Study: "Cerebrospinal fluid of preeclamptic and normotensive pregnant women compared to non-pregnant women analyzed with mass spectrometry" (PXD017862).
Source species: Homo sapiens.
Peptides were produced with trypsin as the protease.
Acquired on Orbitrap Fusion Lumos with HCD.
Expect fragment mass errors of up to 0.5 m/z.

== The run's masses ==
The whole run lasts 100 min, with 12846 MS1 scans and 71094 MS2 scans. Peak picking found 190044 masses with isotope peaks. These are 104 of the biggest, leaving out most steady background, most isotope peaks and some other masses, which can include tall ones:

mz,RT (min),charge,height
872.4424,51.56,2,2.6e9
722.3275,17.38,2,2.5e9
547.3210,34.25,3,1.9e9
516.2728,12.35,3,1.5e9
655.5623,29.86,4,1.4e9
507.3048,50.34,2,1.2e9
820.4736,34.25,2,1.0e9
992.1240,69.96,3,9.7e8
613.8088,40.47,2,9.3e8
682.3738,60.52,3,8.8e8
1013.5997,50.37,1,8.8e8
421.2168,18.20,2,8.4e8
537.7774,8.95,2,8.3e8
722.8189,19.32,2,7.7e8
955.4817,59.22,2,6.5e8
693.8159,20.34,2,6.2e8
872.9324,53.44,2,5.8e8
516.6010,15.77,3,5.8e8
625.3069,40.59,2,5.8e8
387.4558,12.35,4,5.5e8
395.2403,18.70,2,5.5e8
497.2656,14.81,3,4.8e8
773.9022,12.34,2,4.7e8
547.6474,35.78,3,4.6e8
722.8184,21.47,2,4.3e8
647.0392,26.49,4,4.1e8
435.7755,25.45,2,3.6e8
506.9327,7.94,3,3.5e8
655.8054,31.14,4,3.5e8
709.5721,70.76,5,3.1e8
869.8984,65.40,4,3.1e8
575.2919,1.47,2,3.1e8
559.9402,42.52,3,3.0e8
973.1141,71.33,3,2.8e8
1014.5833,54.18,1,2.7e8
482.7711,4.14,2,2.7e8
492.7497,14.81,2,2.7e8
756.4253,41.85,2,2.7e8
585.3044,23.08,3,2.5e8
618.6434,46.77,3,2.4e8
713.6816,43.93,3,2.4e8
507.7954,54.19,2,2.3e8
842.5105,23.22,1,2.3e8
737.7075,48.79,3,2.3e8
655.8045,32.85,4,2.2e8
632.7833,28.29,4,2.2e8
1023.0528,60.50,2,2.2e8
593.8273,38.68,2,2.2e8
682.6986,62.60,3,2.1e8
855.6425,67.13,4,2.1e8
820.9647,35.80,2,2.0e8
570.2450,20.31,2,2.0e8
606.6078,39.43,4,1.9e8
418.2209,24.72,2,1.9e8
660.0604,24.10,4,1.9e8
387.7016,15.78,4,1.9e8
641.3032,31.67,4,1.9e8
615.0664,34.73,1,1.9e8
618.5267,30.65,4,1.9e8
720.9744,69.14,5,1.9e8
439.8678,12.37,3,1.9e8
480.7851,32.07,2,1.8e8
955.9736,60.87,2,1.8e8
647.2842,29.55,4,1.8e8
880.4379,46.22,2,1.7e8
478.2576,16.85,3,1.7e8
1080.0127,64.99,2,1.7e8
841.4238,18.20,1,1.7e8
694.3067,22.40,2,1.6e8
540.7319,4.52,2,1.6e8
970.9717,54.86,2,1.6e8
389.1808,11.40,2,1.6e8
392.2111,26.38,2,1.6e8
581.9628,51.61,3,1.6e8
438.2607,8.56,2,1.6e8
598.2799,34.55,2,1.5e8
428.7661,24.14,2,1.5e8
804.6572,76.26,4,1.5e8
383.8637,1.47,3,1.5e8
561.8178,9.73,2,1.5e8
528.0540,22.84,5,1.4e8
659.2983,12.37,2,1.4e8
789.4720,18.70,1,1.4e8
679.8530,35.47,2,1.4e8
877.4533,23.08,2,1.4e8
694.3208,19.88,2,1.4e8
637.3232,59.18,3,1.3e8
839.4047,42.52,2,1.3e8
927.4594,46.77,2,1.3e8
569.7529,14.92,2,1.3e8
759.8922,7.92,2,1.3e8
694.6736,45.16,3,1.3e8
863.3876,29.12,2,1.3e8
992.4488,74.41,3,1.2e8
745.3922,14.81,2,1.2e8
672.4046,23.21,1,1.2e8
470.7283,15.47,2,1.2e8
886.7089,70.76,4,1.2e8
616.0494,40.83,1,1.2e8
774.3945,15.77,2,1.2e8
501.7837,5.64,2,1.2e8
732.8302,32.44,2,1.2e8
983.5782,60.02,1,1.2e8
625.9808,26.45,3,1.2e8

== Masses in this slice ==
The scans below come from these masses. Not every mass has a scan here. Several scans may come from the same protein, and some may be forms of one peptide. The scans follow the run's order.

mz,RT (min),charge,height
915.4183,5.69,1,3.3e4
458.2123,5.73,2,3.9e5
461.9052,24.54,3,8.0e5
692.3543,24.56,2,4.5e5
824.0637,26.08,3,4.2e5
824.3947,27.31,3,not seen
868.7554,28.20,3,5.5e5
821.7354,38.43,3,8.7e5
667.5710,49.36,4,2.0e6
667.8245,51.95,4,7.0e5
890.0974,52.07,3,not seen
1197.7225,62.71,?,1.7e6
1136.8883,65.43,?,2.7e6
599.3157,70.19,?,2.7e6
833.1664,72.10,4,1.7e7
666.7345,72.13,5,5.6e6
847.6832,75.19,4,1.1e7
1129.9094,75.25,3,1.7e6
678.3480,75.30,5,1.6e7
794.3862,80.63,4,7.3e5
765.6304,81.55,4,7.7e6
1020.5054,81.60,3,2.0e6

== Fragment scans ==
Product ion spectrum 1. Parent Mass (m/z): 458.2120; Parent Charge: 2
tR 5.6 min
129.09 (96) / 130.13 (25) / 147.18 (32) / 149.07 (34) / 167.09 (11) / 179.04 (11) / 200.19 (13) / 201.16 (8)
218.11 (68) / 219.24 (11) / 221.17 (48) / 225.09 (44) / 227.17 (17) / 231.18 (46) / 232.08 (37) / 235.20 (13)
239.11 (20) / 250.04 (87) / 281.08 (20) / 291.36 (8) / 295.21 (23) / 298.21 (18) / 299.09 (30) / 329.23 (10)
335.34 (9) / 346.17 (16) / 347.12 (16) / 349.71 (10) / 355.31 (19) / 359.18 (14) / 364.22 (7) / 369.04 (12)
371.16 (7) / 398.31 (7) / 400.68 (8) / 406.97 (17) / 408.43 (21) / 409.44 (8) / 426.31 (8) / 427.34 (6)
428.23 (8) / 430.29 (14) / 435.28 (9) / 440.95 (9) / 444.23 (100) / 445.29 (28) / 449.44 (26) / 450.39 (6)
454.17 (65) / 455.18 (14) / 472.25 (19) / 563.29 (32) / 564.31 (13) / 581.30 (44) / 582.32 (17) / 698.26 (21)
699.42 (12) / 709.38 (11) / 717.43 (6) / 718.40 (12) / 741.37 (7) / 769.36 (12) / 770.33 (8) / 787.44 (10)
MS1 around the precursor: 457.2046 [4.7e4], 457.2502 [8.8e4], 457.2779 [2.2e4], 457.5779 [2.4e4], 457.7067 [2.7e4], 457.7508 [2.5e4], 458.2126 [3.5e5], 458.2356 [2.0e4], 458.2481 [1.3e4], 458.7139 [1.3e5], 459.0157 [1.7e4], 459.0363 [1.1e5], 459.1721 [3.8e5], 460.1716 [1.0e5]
Candidate peptides: {"CCKHPEAK": 0.99}
Fragment assignments:
y1	147.18
y2	218.11
y3	347.12
y4	444.23
y5	581.30
y5++	291.36
y6	709.38
y6++	355.31
b4	472.25
b6	698.26
b7	769.36
y1-H2O	129.09
b4-H2O	454.17
a2	179.04
a7	741.37
prec-H2O++	449.44
y4 isotope	445.29
y5 isotope	582.32
b6 isotope	699.42
b7 isotope	770.33

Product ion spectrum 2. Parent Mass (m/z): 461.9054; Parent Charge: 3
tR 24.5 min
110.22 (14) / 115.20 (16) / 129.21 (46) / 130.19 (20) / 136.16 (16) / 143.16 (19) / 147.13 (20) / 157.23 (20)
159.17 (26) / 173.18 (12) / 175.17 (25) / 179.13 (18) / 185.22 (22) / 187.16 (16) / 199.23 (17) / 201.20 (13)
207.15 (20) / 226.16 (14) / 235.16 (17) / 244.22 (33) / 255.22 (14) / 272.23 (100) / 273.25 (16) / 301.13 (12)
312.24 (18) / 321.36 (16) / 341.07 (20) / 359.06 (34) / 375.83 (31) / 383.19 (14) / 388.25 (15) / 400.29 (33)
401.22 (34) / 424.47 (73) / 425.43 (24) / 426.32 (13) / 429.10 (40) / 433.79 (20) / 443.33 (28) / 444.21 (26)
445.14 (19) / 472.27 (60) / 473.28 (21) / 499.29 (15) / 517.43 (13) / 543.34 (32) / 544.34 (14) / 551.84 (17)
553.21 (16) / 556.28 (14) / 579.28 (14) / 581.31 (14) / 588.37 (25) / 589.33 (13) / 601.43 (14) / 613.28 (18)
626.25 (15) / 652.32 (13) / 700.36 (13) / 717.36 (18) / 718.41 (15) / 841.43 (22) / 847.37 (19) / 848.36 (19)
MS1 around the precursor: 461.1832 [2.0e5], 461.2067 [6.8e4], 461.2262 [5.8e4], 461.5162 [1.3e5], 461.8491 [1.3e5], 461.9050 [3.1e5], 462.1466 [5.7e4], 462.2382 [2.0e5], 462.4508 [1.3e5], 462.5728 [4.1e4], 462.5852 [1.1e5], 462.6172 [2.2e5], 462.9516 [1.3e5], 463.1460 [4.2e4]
Candidate peptides: {"VYHVGLGDAAQ(+0.98)PR": 0.99}
Fragment assignments:
y1	175.17
y2	272.23
y3	401.22
y4	472.27
y5	543.34
y9++	443.33
y12+++	429.10
b3	400.29
b4	499.29
b5	556.28
b8	841.43
y2-NH3	255.22
a2	235.16
immonium H	110.22
immonium Y	136.16
y4 isotope	473.28
y5 isotope	544.34

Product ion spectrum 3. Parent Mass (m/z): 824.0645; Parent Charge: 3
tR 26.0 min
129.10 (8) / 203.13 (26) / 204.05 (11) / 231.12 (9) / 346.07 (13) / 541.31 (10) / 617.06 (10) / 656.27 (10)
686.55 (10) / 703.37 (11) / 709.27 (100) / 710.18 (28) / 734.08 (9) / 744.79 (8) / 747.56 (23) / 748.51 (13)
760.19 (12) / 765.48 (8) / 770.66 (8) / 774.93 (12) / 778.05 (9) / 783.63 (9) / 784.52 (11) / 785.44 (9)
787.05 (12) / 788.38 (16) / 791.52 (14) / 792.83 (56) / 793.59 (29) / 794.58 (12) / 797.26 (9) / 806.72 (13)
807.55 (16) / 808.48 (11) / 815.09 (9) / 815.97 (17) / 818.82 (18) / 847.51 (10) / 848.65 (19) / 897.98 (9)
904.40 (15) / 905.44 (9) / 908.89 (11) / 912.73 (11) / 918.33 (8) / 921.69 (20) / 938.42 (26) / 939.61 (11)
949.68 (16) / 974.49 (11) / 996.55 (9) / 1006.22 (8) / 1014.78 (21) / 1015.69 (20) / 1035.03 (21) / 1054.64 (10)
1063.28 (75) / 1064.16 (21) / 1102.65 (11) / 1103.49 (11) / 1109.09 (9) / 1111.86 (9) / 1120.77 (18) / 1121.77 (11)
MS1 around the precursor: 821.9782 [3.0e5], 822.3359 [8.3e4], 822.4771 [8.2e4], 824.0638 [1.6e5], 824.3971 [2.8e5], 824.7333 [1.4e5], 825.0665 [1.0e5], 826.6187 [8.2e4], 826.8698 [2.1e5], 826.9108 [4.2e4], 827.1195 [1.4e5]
Candidate peptides: {"MVDPGEEQPTQENPKENTLVSK": 0.90}
Fragment assignments:
y8	918.33
y13++	744.79
y14++	792.83
y16++	921.69
y18++	1014.78
y19++	1063.28
y19+++	709.27
y20++	1120.77
b2	231.12
b3	346.07
y1-H2O	129.10
a2	203.13

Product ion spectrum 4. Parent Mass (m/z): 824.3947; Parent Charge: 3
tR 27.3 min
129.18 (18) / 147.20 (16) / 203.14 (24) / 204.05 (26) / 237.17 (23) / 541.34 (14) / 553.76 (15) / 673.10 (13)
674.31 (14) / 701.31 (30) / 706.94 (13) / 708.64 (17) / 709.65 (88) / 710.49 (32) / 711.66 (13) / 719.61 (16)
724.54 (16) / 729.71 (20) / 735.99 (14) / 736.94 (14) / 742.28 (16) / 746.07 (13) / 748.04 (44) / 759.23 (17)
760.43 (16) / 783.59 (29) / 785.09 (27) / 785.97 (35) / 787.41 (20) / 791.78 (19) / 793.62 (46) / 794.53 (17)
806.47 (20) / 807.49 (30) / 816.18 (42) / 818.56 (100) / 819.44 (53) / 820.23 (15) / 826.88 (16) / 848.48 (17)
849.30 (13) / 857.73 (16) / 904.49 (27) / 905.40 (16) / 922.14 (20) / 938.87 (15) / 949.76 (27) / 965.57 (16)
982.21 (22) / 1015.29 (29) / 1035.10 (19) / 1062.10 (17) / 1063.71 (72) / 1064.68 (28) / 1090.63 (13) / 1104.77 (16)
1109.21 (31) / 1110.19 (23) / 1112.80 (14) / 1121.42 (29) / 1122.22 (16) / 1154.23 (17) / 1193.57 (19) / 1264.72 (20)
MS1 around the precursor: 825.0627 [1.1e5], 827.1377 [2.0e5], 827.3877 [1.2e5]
Candidate peptides: {"MVDPGEEQPTQ(+0.98)ENPKENTLVSK": 0.15, "MVDPGEEQPTQENPKEN(+0.98)TLVSK": 0.15, "MVDPGEEQPTQEN(+0.98)PKENTLVSK": 0.05}
Fragment assignments (best match):
y1	147.20
y14++	793.62
y15++	857.73
y16++	922.14
y18++	1015.29
y19++	1063.71
y19+++	709.65
y20++	1121.42
y20+++	748.04
y1-H2O	129.18
b21-H2O++	1154.23
a2	203.14
prec-H2O+++	818.56

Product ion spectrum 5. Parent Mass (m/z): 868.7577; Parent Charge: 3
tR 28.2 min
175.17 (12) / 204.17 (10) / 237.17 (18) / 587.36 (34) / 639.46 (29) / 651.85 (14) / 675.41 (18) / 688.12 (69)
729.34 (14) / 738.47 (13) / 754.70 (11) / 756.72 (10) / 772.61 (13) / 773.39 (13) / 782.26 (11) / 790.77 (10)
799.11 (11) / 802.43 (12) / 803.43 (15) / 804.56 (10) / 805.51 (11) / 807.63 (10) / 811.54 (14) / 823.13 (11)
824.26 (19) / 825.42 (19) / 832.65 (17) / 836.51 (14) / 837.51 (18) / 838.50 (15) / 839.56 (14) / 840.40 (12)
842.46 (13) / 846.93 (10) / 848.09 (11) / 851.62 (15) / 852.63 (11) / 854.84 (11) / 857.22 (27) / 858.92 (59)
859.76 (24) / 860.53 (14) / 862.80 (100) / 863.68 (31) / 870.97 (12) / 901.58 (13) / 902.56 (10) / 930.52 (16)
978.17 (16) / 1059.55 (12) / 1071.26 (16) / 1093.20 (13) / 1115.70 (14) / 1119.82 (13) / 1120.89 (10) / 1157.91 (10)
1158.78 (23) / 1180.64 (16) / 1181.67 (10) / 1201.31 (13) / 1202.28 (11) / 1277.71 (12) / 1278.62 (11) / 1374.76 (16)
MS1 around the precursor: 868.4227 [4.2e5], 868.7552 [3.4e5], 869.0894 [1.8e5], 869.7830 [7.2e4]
Candidate peptides: {"SPSSSSVGGRRDELEEGAPSQAMLR isolated at M+1": 0.85}
Fragment assignments:
y1	175.17
y7	802.43
y9	930.52
y10	1059.55
y15++	851.62
b12++	587.36
b16++	837.51
b18++	901.58
b22++	1093.20
b23++	1158.78
prec-H2O+++	862.80

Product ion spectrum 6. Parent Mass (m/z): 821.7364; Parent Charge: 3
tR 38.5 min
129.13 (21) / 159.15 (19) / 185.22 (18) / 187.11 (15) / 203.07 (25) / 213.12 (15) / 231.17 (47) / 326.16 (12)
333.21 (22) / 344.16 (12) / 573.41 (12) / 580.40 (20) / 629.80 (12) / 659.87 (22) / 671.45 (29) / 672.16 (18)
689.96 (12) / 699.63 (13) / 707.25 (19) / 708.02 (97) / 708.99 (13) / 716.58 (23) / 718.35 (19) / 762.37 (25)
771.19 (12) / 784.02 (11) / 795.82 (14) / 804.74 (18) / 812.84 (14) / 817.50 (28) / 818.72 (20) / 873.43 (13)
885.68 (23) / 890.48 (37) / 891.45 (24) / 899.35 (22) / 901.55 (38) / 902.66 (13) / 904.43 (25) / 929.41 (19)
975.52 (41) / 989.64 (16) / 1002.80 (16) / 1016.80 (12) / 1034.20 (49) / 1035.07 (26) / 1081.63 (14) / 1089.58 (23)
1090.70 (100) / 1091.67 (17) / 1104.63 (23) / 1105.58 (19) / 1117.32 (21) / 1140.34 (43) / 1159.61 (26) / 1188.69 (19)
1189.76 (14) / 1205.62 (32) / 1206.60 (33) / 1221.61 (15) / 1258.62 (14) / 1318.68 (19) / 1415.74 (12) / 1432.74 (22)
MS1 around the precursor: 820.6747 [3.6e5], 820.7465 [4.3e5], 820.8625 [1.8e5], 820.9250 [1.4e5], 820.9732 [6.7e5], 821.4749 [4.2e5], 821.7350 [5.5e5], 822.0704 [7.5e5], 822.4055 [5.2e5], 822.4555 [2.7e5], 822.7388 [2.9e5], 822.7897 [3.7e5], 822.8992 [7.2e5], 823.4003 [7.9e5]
Candidate peptides: {"TEIDKPSQMQ(+0.98)VTDVQDNSISVK": 0.70, "TEIDKPSQ(+0.98)MQVTDVQDNSISVK": 0.20}
Fragment assignments (best match):
y3	333.21
y7	762.37
y8	890.48
y9	989.64
y10	1104.63
y11	1205.62
y20++	1117.32
b2	231.17
b3	344.16
b8	899.35
b10++	580.40
b11	1258.62
b11++	629.80
y1-H2O	129.13
y8-NH3	873.43
y13-H2O	1415.74
b2-H2O	213.12
b3-H2O	326.16
b12-H2O++	671.45
a2	203.07
y8 isotope	891.45
y10 isotope	1105.58

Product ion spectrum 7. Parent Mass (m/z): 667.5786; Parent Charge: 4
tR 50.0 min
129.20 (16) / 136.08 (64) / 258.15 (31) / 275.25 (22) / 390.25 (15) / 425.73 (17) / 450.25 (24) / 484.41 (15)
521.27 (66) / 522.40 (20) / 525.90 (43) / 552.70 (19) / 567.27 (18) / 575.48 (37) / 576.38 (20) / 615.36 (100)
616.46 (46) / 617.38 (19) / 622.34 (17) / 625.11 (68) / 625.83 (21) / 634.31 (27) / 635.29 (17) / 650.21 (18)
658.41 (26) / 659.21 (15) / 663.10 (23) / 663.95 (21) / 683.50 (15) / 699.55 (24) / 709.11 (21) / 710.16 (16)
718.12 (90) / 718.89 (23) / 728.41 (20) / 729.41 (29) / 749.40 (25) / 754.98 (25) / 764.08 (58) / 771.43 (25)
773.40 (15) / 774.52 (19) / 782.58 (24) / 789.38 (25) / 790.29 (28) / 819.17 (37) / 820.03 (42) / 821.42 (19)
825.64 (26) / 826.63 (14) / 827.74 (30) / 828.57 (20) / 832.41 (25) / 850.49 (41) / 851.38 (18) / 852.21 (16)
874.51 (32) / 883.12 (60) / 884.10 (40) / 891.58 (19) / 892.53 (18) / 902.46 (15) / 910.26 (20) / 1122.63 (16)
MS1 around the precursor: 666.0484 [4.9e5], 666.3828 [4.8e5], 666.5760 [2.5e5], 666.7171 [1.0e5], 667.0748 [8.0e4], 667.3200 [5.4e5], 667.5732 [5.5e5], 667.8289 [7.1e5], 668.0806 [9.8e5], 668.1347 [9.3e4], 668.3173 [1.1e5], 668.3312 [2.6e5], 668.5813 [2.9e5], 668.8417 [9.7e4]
Candidate peptides: {"AHQLAIDTYQEFEETYIPKDQK": 0.99}
Fragment assignments:
y2	275.25
y3	390.25
y5	615.36
y6	728.41
y7	891.58
y10++	625.83
y11++	699.55
y12++	764.08
y13++	827.74
b4	450.25
b5	521.27
b6	634.31
b7	749.40
b8	850.49
b8++	425.73
b8-H2O	832.41
prec-H2O++++	663.10
immonium Y	136.08
b5 isotope	522.40
y5 isotope	616.46
b8 isotope	851.38

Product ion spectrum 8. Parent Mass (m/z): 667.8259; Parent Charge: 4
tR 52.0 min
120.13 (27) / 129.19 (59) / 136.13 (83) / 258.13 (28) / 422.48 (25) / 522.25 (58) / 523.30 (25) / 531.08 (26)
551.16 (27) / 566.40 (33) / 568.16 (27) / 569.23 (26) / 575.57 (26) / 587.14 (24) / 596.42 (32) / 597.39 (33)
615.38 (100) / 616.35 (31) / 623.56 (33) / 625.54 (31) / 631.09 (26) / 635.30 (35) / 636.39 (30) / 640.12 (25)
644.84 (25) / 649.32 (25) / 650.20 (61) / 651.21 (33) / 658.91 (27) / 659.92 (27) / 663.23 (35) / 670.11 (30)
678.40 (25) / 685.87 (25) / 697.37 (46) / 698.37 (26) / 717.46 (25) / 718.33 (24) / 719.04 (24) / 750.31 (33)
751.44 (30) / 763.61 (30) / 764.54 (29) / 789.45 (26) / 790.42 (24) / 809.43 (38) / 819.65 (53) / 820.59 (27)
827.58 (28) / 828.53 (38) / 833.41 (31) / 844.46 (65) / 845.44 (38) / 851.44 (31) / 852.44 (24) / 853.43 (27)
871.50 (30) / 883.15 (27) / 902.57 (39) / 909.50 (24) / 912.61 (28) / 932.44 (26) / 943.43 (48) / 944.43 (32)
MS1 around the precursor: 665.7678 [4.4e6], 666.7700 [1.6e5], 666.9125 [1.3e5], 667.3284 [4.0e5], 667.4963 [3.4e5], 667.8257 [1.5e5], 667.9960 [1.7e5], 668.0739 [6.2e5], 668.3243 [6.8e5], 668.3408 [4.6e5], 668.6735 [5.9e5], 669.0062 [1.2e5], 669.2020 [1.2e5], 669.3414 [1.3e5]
Candidate peptides: {"AHQ(+0.98)LAIDTYQEFEETYIPKDQK": 0.80}
Fragment assignments:
y5	615.38
y14++	909.50
b5	522.25
b6	635.30
b7	750.31
b8	851.44
y2-NH3	258.13
b8-H2O	833.41
immonium F	120.13
immonium Y	136.13
b5 isotope	523.30
y5 isotope	616.35

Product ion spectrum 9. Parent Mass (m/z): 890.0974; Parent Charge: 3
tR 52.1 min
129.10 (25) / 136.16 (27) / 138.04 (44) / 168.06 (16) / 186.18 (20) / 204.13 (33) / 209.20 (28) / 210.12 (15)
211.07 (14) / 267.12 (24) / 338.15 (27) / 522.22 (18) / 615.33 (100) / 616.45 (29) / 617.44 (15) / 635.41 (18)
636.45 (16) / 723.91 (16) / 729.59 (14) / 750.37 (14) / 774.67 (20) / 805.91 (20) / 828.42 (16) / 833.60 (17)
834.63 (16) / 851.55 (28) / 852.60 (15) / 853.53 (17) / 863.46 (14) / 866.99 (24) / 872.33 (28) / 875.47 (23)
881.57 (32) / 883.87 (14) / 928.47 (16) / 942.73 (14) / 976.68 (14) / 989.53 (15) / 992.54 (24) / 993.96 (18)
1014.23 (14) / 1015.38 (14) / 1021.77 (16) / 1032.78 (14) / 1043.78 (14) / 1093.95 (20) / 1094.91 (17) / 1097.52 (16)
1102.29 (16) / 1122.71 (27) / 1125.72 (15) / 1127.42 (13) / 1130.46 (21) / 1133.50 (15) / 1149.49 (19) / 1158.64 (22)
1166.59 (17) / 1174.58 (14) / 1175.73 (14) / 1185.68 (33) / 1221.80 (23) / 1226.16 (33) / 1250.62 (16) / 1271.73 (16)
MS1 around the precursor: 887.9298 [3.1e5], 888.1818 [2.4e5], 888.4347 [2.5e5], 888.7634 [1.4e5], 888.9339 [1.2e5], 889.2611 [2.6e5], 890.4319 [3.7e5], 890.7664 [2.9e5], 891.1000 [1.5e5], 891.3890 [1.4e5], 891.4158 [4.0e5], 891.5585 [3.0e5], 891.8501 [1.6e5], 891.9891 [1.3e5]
Candidate peptides: {"AHQ(+0.98)LAIDTYQEFEETYIPKDQK": 0.90}
Fragment assignments:
y2++	138.04
y5	615.33
y8	992.54
y10	1250.62
b2	209.20
b3	338.15
b5	522.22
b6	635.41
b7	750.37
b8	851.55
b11	1271.73
b13++	774.67
y1-H2O	129.10
immonium Y	136.16
y5 isotope	616.45
b8 isotope	852.60

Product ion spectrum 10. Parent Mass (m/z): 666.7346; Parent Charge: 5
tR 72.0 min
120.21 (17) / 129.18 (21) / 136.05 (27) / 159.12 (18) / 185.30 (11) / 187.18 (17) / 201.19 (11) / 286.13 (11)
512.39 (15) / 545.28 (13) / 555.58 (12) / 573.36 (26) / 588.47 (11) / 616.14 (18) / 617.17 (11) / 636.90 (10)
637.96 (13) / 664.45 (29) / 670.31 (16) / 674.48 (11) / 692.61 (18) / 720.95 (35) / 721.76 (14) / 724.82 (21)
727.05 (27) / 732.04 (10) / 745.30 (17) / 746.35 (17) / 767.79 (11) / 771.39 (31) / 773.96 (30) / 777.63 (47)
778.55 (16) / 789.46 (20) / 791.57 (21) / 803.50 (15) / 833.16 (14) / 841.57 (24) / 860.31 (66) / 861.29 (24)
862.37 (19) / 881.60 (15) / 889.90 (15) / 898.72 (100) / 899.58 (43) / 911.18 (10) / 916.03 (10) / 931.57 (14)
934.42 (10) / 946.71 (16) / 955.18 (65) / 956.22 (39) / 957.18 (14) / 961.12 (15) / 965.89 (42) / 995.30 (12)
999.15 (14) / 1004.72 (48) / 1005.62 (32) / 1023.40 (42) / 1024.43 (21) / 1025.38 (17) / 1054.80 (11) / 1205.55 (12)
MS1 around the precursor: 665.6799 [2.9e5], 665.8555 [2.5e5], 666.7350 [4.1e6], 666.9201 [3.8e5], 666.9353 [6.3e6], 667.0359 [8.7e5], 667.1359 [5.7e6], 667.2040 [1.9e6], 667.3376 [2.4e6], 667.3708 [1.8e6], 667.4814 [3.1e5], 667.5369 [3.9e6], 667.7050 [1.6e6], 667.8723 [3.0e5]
Candidate peptides: {"RMPC(+57.02)AEDYLSVVLNQLC(+57.02)VLHEKTPVSDR": 0.99}
Fragment assignments:
y5	573.36
y6	674.48
y8	931.57
y12++	720.95
y13++	777.63
y14++	841.57
y15++	898.72
y16++	955.18
y17++	1004.72
y17+++	670.31
b4	545.28
b5	616.14
b6	745.30
b7	860.31
b8	1023.40
b8++	512.39
b13++	767.79
b10-H2O	1205.55
a1	129.18
immonium Y	136.05
b7 isotope	861.29
b8 isotope	1024.43

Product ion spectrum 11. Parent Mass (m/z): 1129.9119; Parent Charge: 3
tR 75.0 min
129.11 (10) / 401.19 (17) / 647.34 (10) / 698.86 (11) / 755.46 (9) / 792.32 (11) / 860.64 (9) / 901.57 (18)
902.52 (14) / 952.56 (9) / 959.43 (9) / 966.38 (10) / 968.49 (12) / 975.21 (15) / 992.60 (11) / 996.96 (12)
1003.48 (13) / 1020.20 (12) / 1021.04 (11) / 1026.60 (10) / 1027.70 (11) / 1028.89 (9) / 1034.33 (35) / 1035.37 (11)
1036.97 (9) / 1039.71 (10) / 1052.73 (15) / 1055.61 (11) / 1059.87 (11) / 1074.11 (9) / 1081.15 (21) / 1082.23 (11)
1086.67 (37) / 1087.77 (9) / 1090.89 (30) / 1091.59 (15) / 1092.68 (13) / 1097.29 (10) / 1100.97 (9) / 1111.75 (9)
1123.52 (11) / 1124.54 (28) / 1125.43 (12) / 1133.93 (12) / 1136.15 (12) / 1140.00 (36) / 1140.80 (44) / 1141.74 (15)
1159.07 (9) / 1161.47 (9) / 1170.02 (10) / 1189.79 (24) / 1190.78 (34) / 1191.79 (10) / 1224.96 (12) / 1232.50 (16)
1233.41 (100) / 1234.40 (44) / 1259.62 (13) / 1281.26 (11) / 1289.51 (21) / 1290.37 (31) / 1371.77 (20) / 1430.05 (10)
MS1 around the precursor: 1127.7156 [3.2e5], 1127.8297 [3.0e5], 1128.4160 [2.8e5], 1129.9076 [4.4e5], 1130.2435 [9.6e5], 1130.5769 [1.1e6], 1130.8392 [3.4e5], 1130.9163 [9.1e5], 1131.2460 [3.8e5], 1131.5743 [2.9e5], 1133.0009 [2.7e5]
Candidate peptides: {"MPCAEDYLSVVLNQLCVLHEKTPVSDRVTK": 0.90}
Fragment assignments:
y8	901.57
y11	1259.62
y12++	698.86
y13++	755.46
y18++	1034.33
y19++	1090.89
y20++	1140.00
y21++	1189.79
y22++	1233.41
y29+++	1086.67
b6	647.34
b18++	996.96
y1-H2O	129.11
b7-H2O	792.32

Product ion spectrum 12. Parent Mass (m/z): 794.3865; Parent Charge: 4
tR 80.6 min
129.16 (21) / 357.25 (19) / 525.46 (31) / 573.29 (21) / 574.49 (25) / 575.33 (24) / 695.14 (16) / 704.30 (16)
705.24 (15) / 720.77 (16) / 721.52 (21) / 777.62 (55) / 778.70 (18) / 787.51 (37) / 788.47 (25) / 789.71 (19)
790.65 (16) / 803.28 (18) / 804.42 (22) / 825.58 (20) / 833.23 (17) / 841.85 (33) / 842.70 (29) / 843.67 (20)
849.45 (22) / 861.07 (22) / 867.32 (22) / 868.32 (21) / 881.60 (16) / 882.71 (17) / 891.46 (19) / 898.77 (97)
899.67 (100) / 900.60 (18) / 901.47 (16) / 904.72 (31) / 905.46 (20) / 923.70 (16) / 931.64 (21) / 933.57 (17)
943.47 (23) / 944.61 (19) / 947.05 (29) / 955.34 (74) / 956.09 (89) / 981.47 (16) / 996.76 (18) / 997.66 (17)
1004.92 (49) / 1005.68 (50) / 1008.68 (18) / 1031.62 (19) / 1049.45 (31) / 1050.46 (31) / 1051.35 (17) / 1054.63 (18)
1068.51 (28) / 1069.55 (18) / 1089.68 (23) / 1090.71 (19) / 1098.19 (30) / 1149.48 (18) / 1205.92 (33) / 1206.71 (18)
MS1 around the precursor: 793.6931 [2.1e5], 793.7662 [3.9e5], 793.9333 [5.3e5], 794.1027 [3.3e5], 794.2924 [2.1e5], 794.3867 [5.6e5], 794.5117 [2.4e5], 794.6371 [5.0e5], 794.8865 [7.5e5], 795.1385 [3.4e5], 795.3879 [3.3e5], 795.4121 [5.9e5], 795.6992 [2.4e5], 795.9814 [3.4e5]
Relative to scan 10, the neutral mass is about 155.12 Da lighter. Recurring here: scan 10's y5, y8, y13++, y14++, y15++, y16++ and y17++.
Candidate peptides: {"MPC(+57.02)AEDYLSVVLNQ(+0.98)LC(+57.02)VLHEKTPVSDR": 0.70, "MPC(+57.02)AEDYLSVVLN(+0.98)QLC(+57.02)VLHEKTPVSDR": 0.20}
Fragment assignments (best match):
y5	573.29
y8	931.64
y9	1068.51
y13++	777.62
y14++	841.85
y15++	898.77
y16++	955.34
y17++	1004.92
y19++	1098.19
b6	704.30
b7	867.32
b24+++	933.57
b9-H2O	1049.45
y9 isotope	1069.55

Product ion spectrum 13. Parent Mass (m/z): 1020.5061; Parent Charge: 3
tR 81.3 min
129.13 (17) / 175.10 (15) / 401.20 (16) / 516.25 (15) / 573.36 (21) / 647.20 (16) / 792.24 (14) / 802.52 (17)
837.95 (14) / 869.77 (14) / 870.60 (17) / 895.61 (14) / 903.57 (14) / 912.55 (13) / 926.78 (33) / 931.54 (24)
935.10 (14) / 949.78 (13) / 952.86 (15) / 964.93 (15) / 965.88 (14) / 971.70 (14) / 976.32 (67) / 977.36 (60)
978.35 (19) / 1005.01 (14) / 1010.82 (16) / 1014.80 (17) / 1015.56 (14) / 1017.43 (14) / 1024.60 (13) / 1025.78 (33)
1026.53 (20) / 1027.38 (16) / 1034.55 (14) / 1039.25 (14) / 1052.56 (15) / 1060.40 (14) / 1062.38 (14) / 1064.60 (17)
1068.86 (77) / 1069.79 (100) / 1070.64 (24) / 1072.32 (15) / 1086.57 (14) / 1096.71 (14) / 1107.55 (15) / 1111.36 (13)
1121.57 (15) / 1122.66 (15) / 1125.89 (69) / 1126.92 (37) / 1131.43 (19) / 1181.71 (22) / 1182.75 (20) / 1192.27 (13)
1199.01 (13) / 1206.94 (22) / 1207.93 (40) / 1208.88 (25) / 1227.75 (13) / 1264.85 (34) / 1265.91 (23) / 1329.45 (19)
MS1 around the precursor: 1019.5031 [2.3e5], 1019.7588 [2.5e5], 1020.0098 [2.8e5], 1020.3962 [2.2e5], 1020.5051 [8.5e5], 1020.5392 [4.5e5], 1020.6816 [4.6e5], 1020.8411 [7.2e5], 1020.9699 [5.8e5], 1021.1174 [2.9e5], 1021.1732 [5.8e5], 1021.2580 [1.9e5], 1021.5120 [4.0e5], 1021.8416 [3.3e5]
Against scan 11, the neutral mass is about 328.22 Da lighter. The peaks in common include that scan's b6. Shifted by that mass, divided by the ion's charge: that scan's y8 to 573.36 (y5 here), y11 to 931.54 (y8 here), y19++ to 926.78 (y16++ here), y20++ to 976.32 (y17++ here), y21++ to 1025.78 (y18++ here).
Candidate peptides: {"MPCAEDYLSVVLNQLCVLHEKTPVSDR": 0.99}
Fragment assignments:
y1	175.10
y5	573.36
y7	802.52
y8	931.54
y10	1181.71
y16++	926.78
y17++	976.32
y18++	1025.78
y20++	1125.89
y22++	1264.85
y23++	1329.45
b6	647.20
y19++ or y9	1068.86
prec-H2O+++	1014.80
y10 isotope	1182.75

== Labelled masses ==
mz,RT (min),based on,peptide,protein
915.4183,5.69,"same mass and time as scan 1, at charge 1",CCKHPEAK,ALB
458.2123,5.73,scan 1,CCKHPEAK,ALB
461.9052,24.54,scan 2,VYHVGLGDAAQ(+0.98)PR,SULF2
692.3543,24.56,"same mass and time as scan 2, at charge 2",VYHVGLGDAAQ(+0.98)PR,SULF2
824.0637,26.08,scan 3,MVDPGEEQPTQENPKENTLVSK,PCSK1
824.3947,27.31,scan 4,MVDPGEEQPTQ(+0.98)ENPKENTLVSK (only a guess),"PCSK1, if the peptide is right"
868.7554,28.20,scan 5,SPSSSSVGGRRDELEEGAPSQAMLR isolated at M+1,PCSK1
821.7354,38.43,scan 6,TEIDKPSQMQ(+0.98)VTDVQDNSISVK (site uncertain),FN1
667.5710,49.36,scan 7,AHQLAIDTYQEFEETYIPKDQK,CSH1 (or a close relative)
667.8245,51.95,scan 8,AHQ(+0.98)LAIDTYQEFEETYIPKDQK (uncertain),"CSH1 (or a close relative), if the peptide is right"
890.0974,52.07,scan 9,AHQ(+0.98)LAIDTYQEFEETYIPKDQK,CSH1 (or a close relative)
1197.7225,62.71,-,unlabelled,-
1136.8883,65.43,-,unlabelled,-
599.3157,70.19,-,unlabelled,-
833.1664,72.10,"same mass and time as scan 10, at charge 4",RMPC(+57.02)AEDYLSVVLNQLC(+57.02)VLHEKTPVSDR,ALB
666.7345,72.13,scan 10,RMPC(+57.02)AEDYLSVVLNQLC(+57.02)VLHEKTPVSDR,ALB
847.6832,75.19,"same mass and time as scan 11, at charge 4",MPCAEDYLSVVLNQLCVLHEKTPVSDRVTK,ALB
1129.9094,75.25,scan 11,MPCAEDYLSVVLNQLCVLHEKTPVSDRVTK,ALB
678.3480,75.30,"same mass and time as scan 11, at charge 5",MPCAEDYLSVVLNQLCVLHEKTPVSDRVTK,ALB
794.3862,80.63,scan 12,MPC(+57.02)AEDYLSVVLNQ(+0.98)LC(+57.02)VLHEKTPVSDR (site uncertain),ALB
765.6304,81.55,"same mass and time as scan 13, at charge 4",MPCAEDYLSVVLNQLCVLHEKTPVSDR,ALB
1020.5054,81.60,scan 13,MPCAEDYLSVVLNQLCVLHEKTPVSDR,ALB

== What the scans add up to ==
- Scans 1, 10, 11, 12 and 13: 4 peptides of Albumin (ALB, P02768). These scans cover residues 461-499 of its 609 residues.
- Scans 3 and 5: 2 peptides of Neuroendocrine convertase 1 (PCSK1, P29120). These scans cover residues 623-669 of its 753 residues. Scan 4 may belong here too.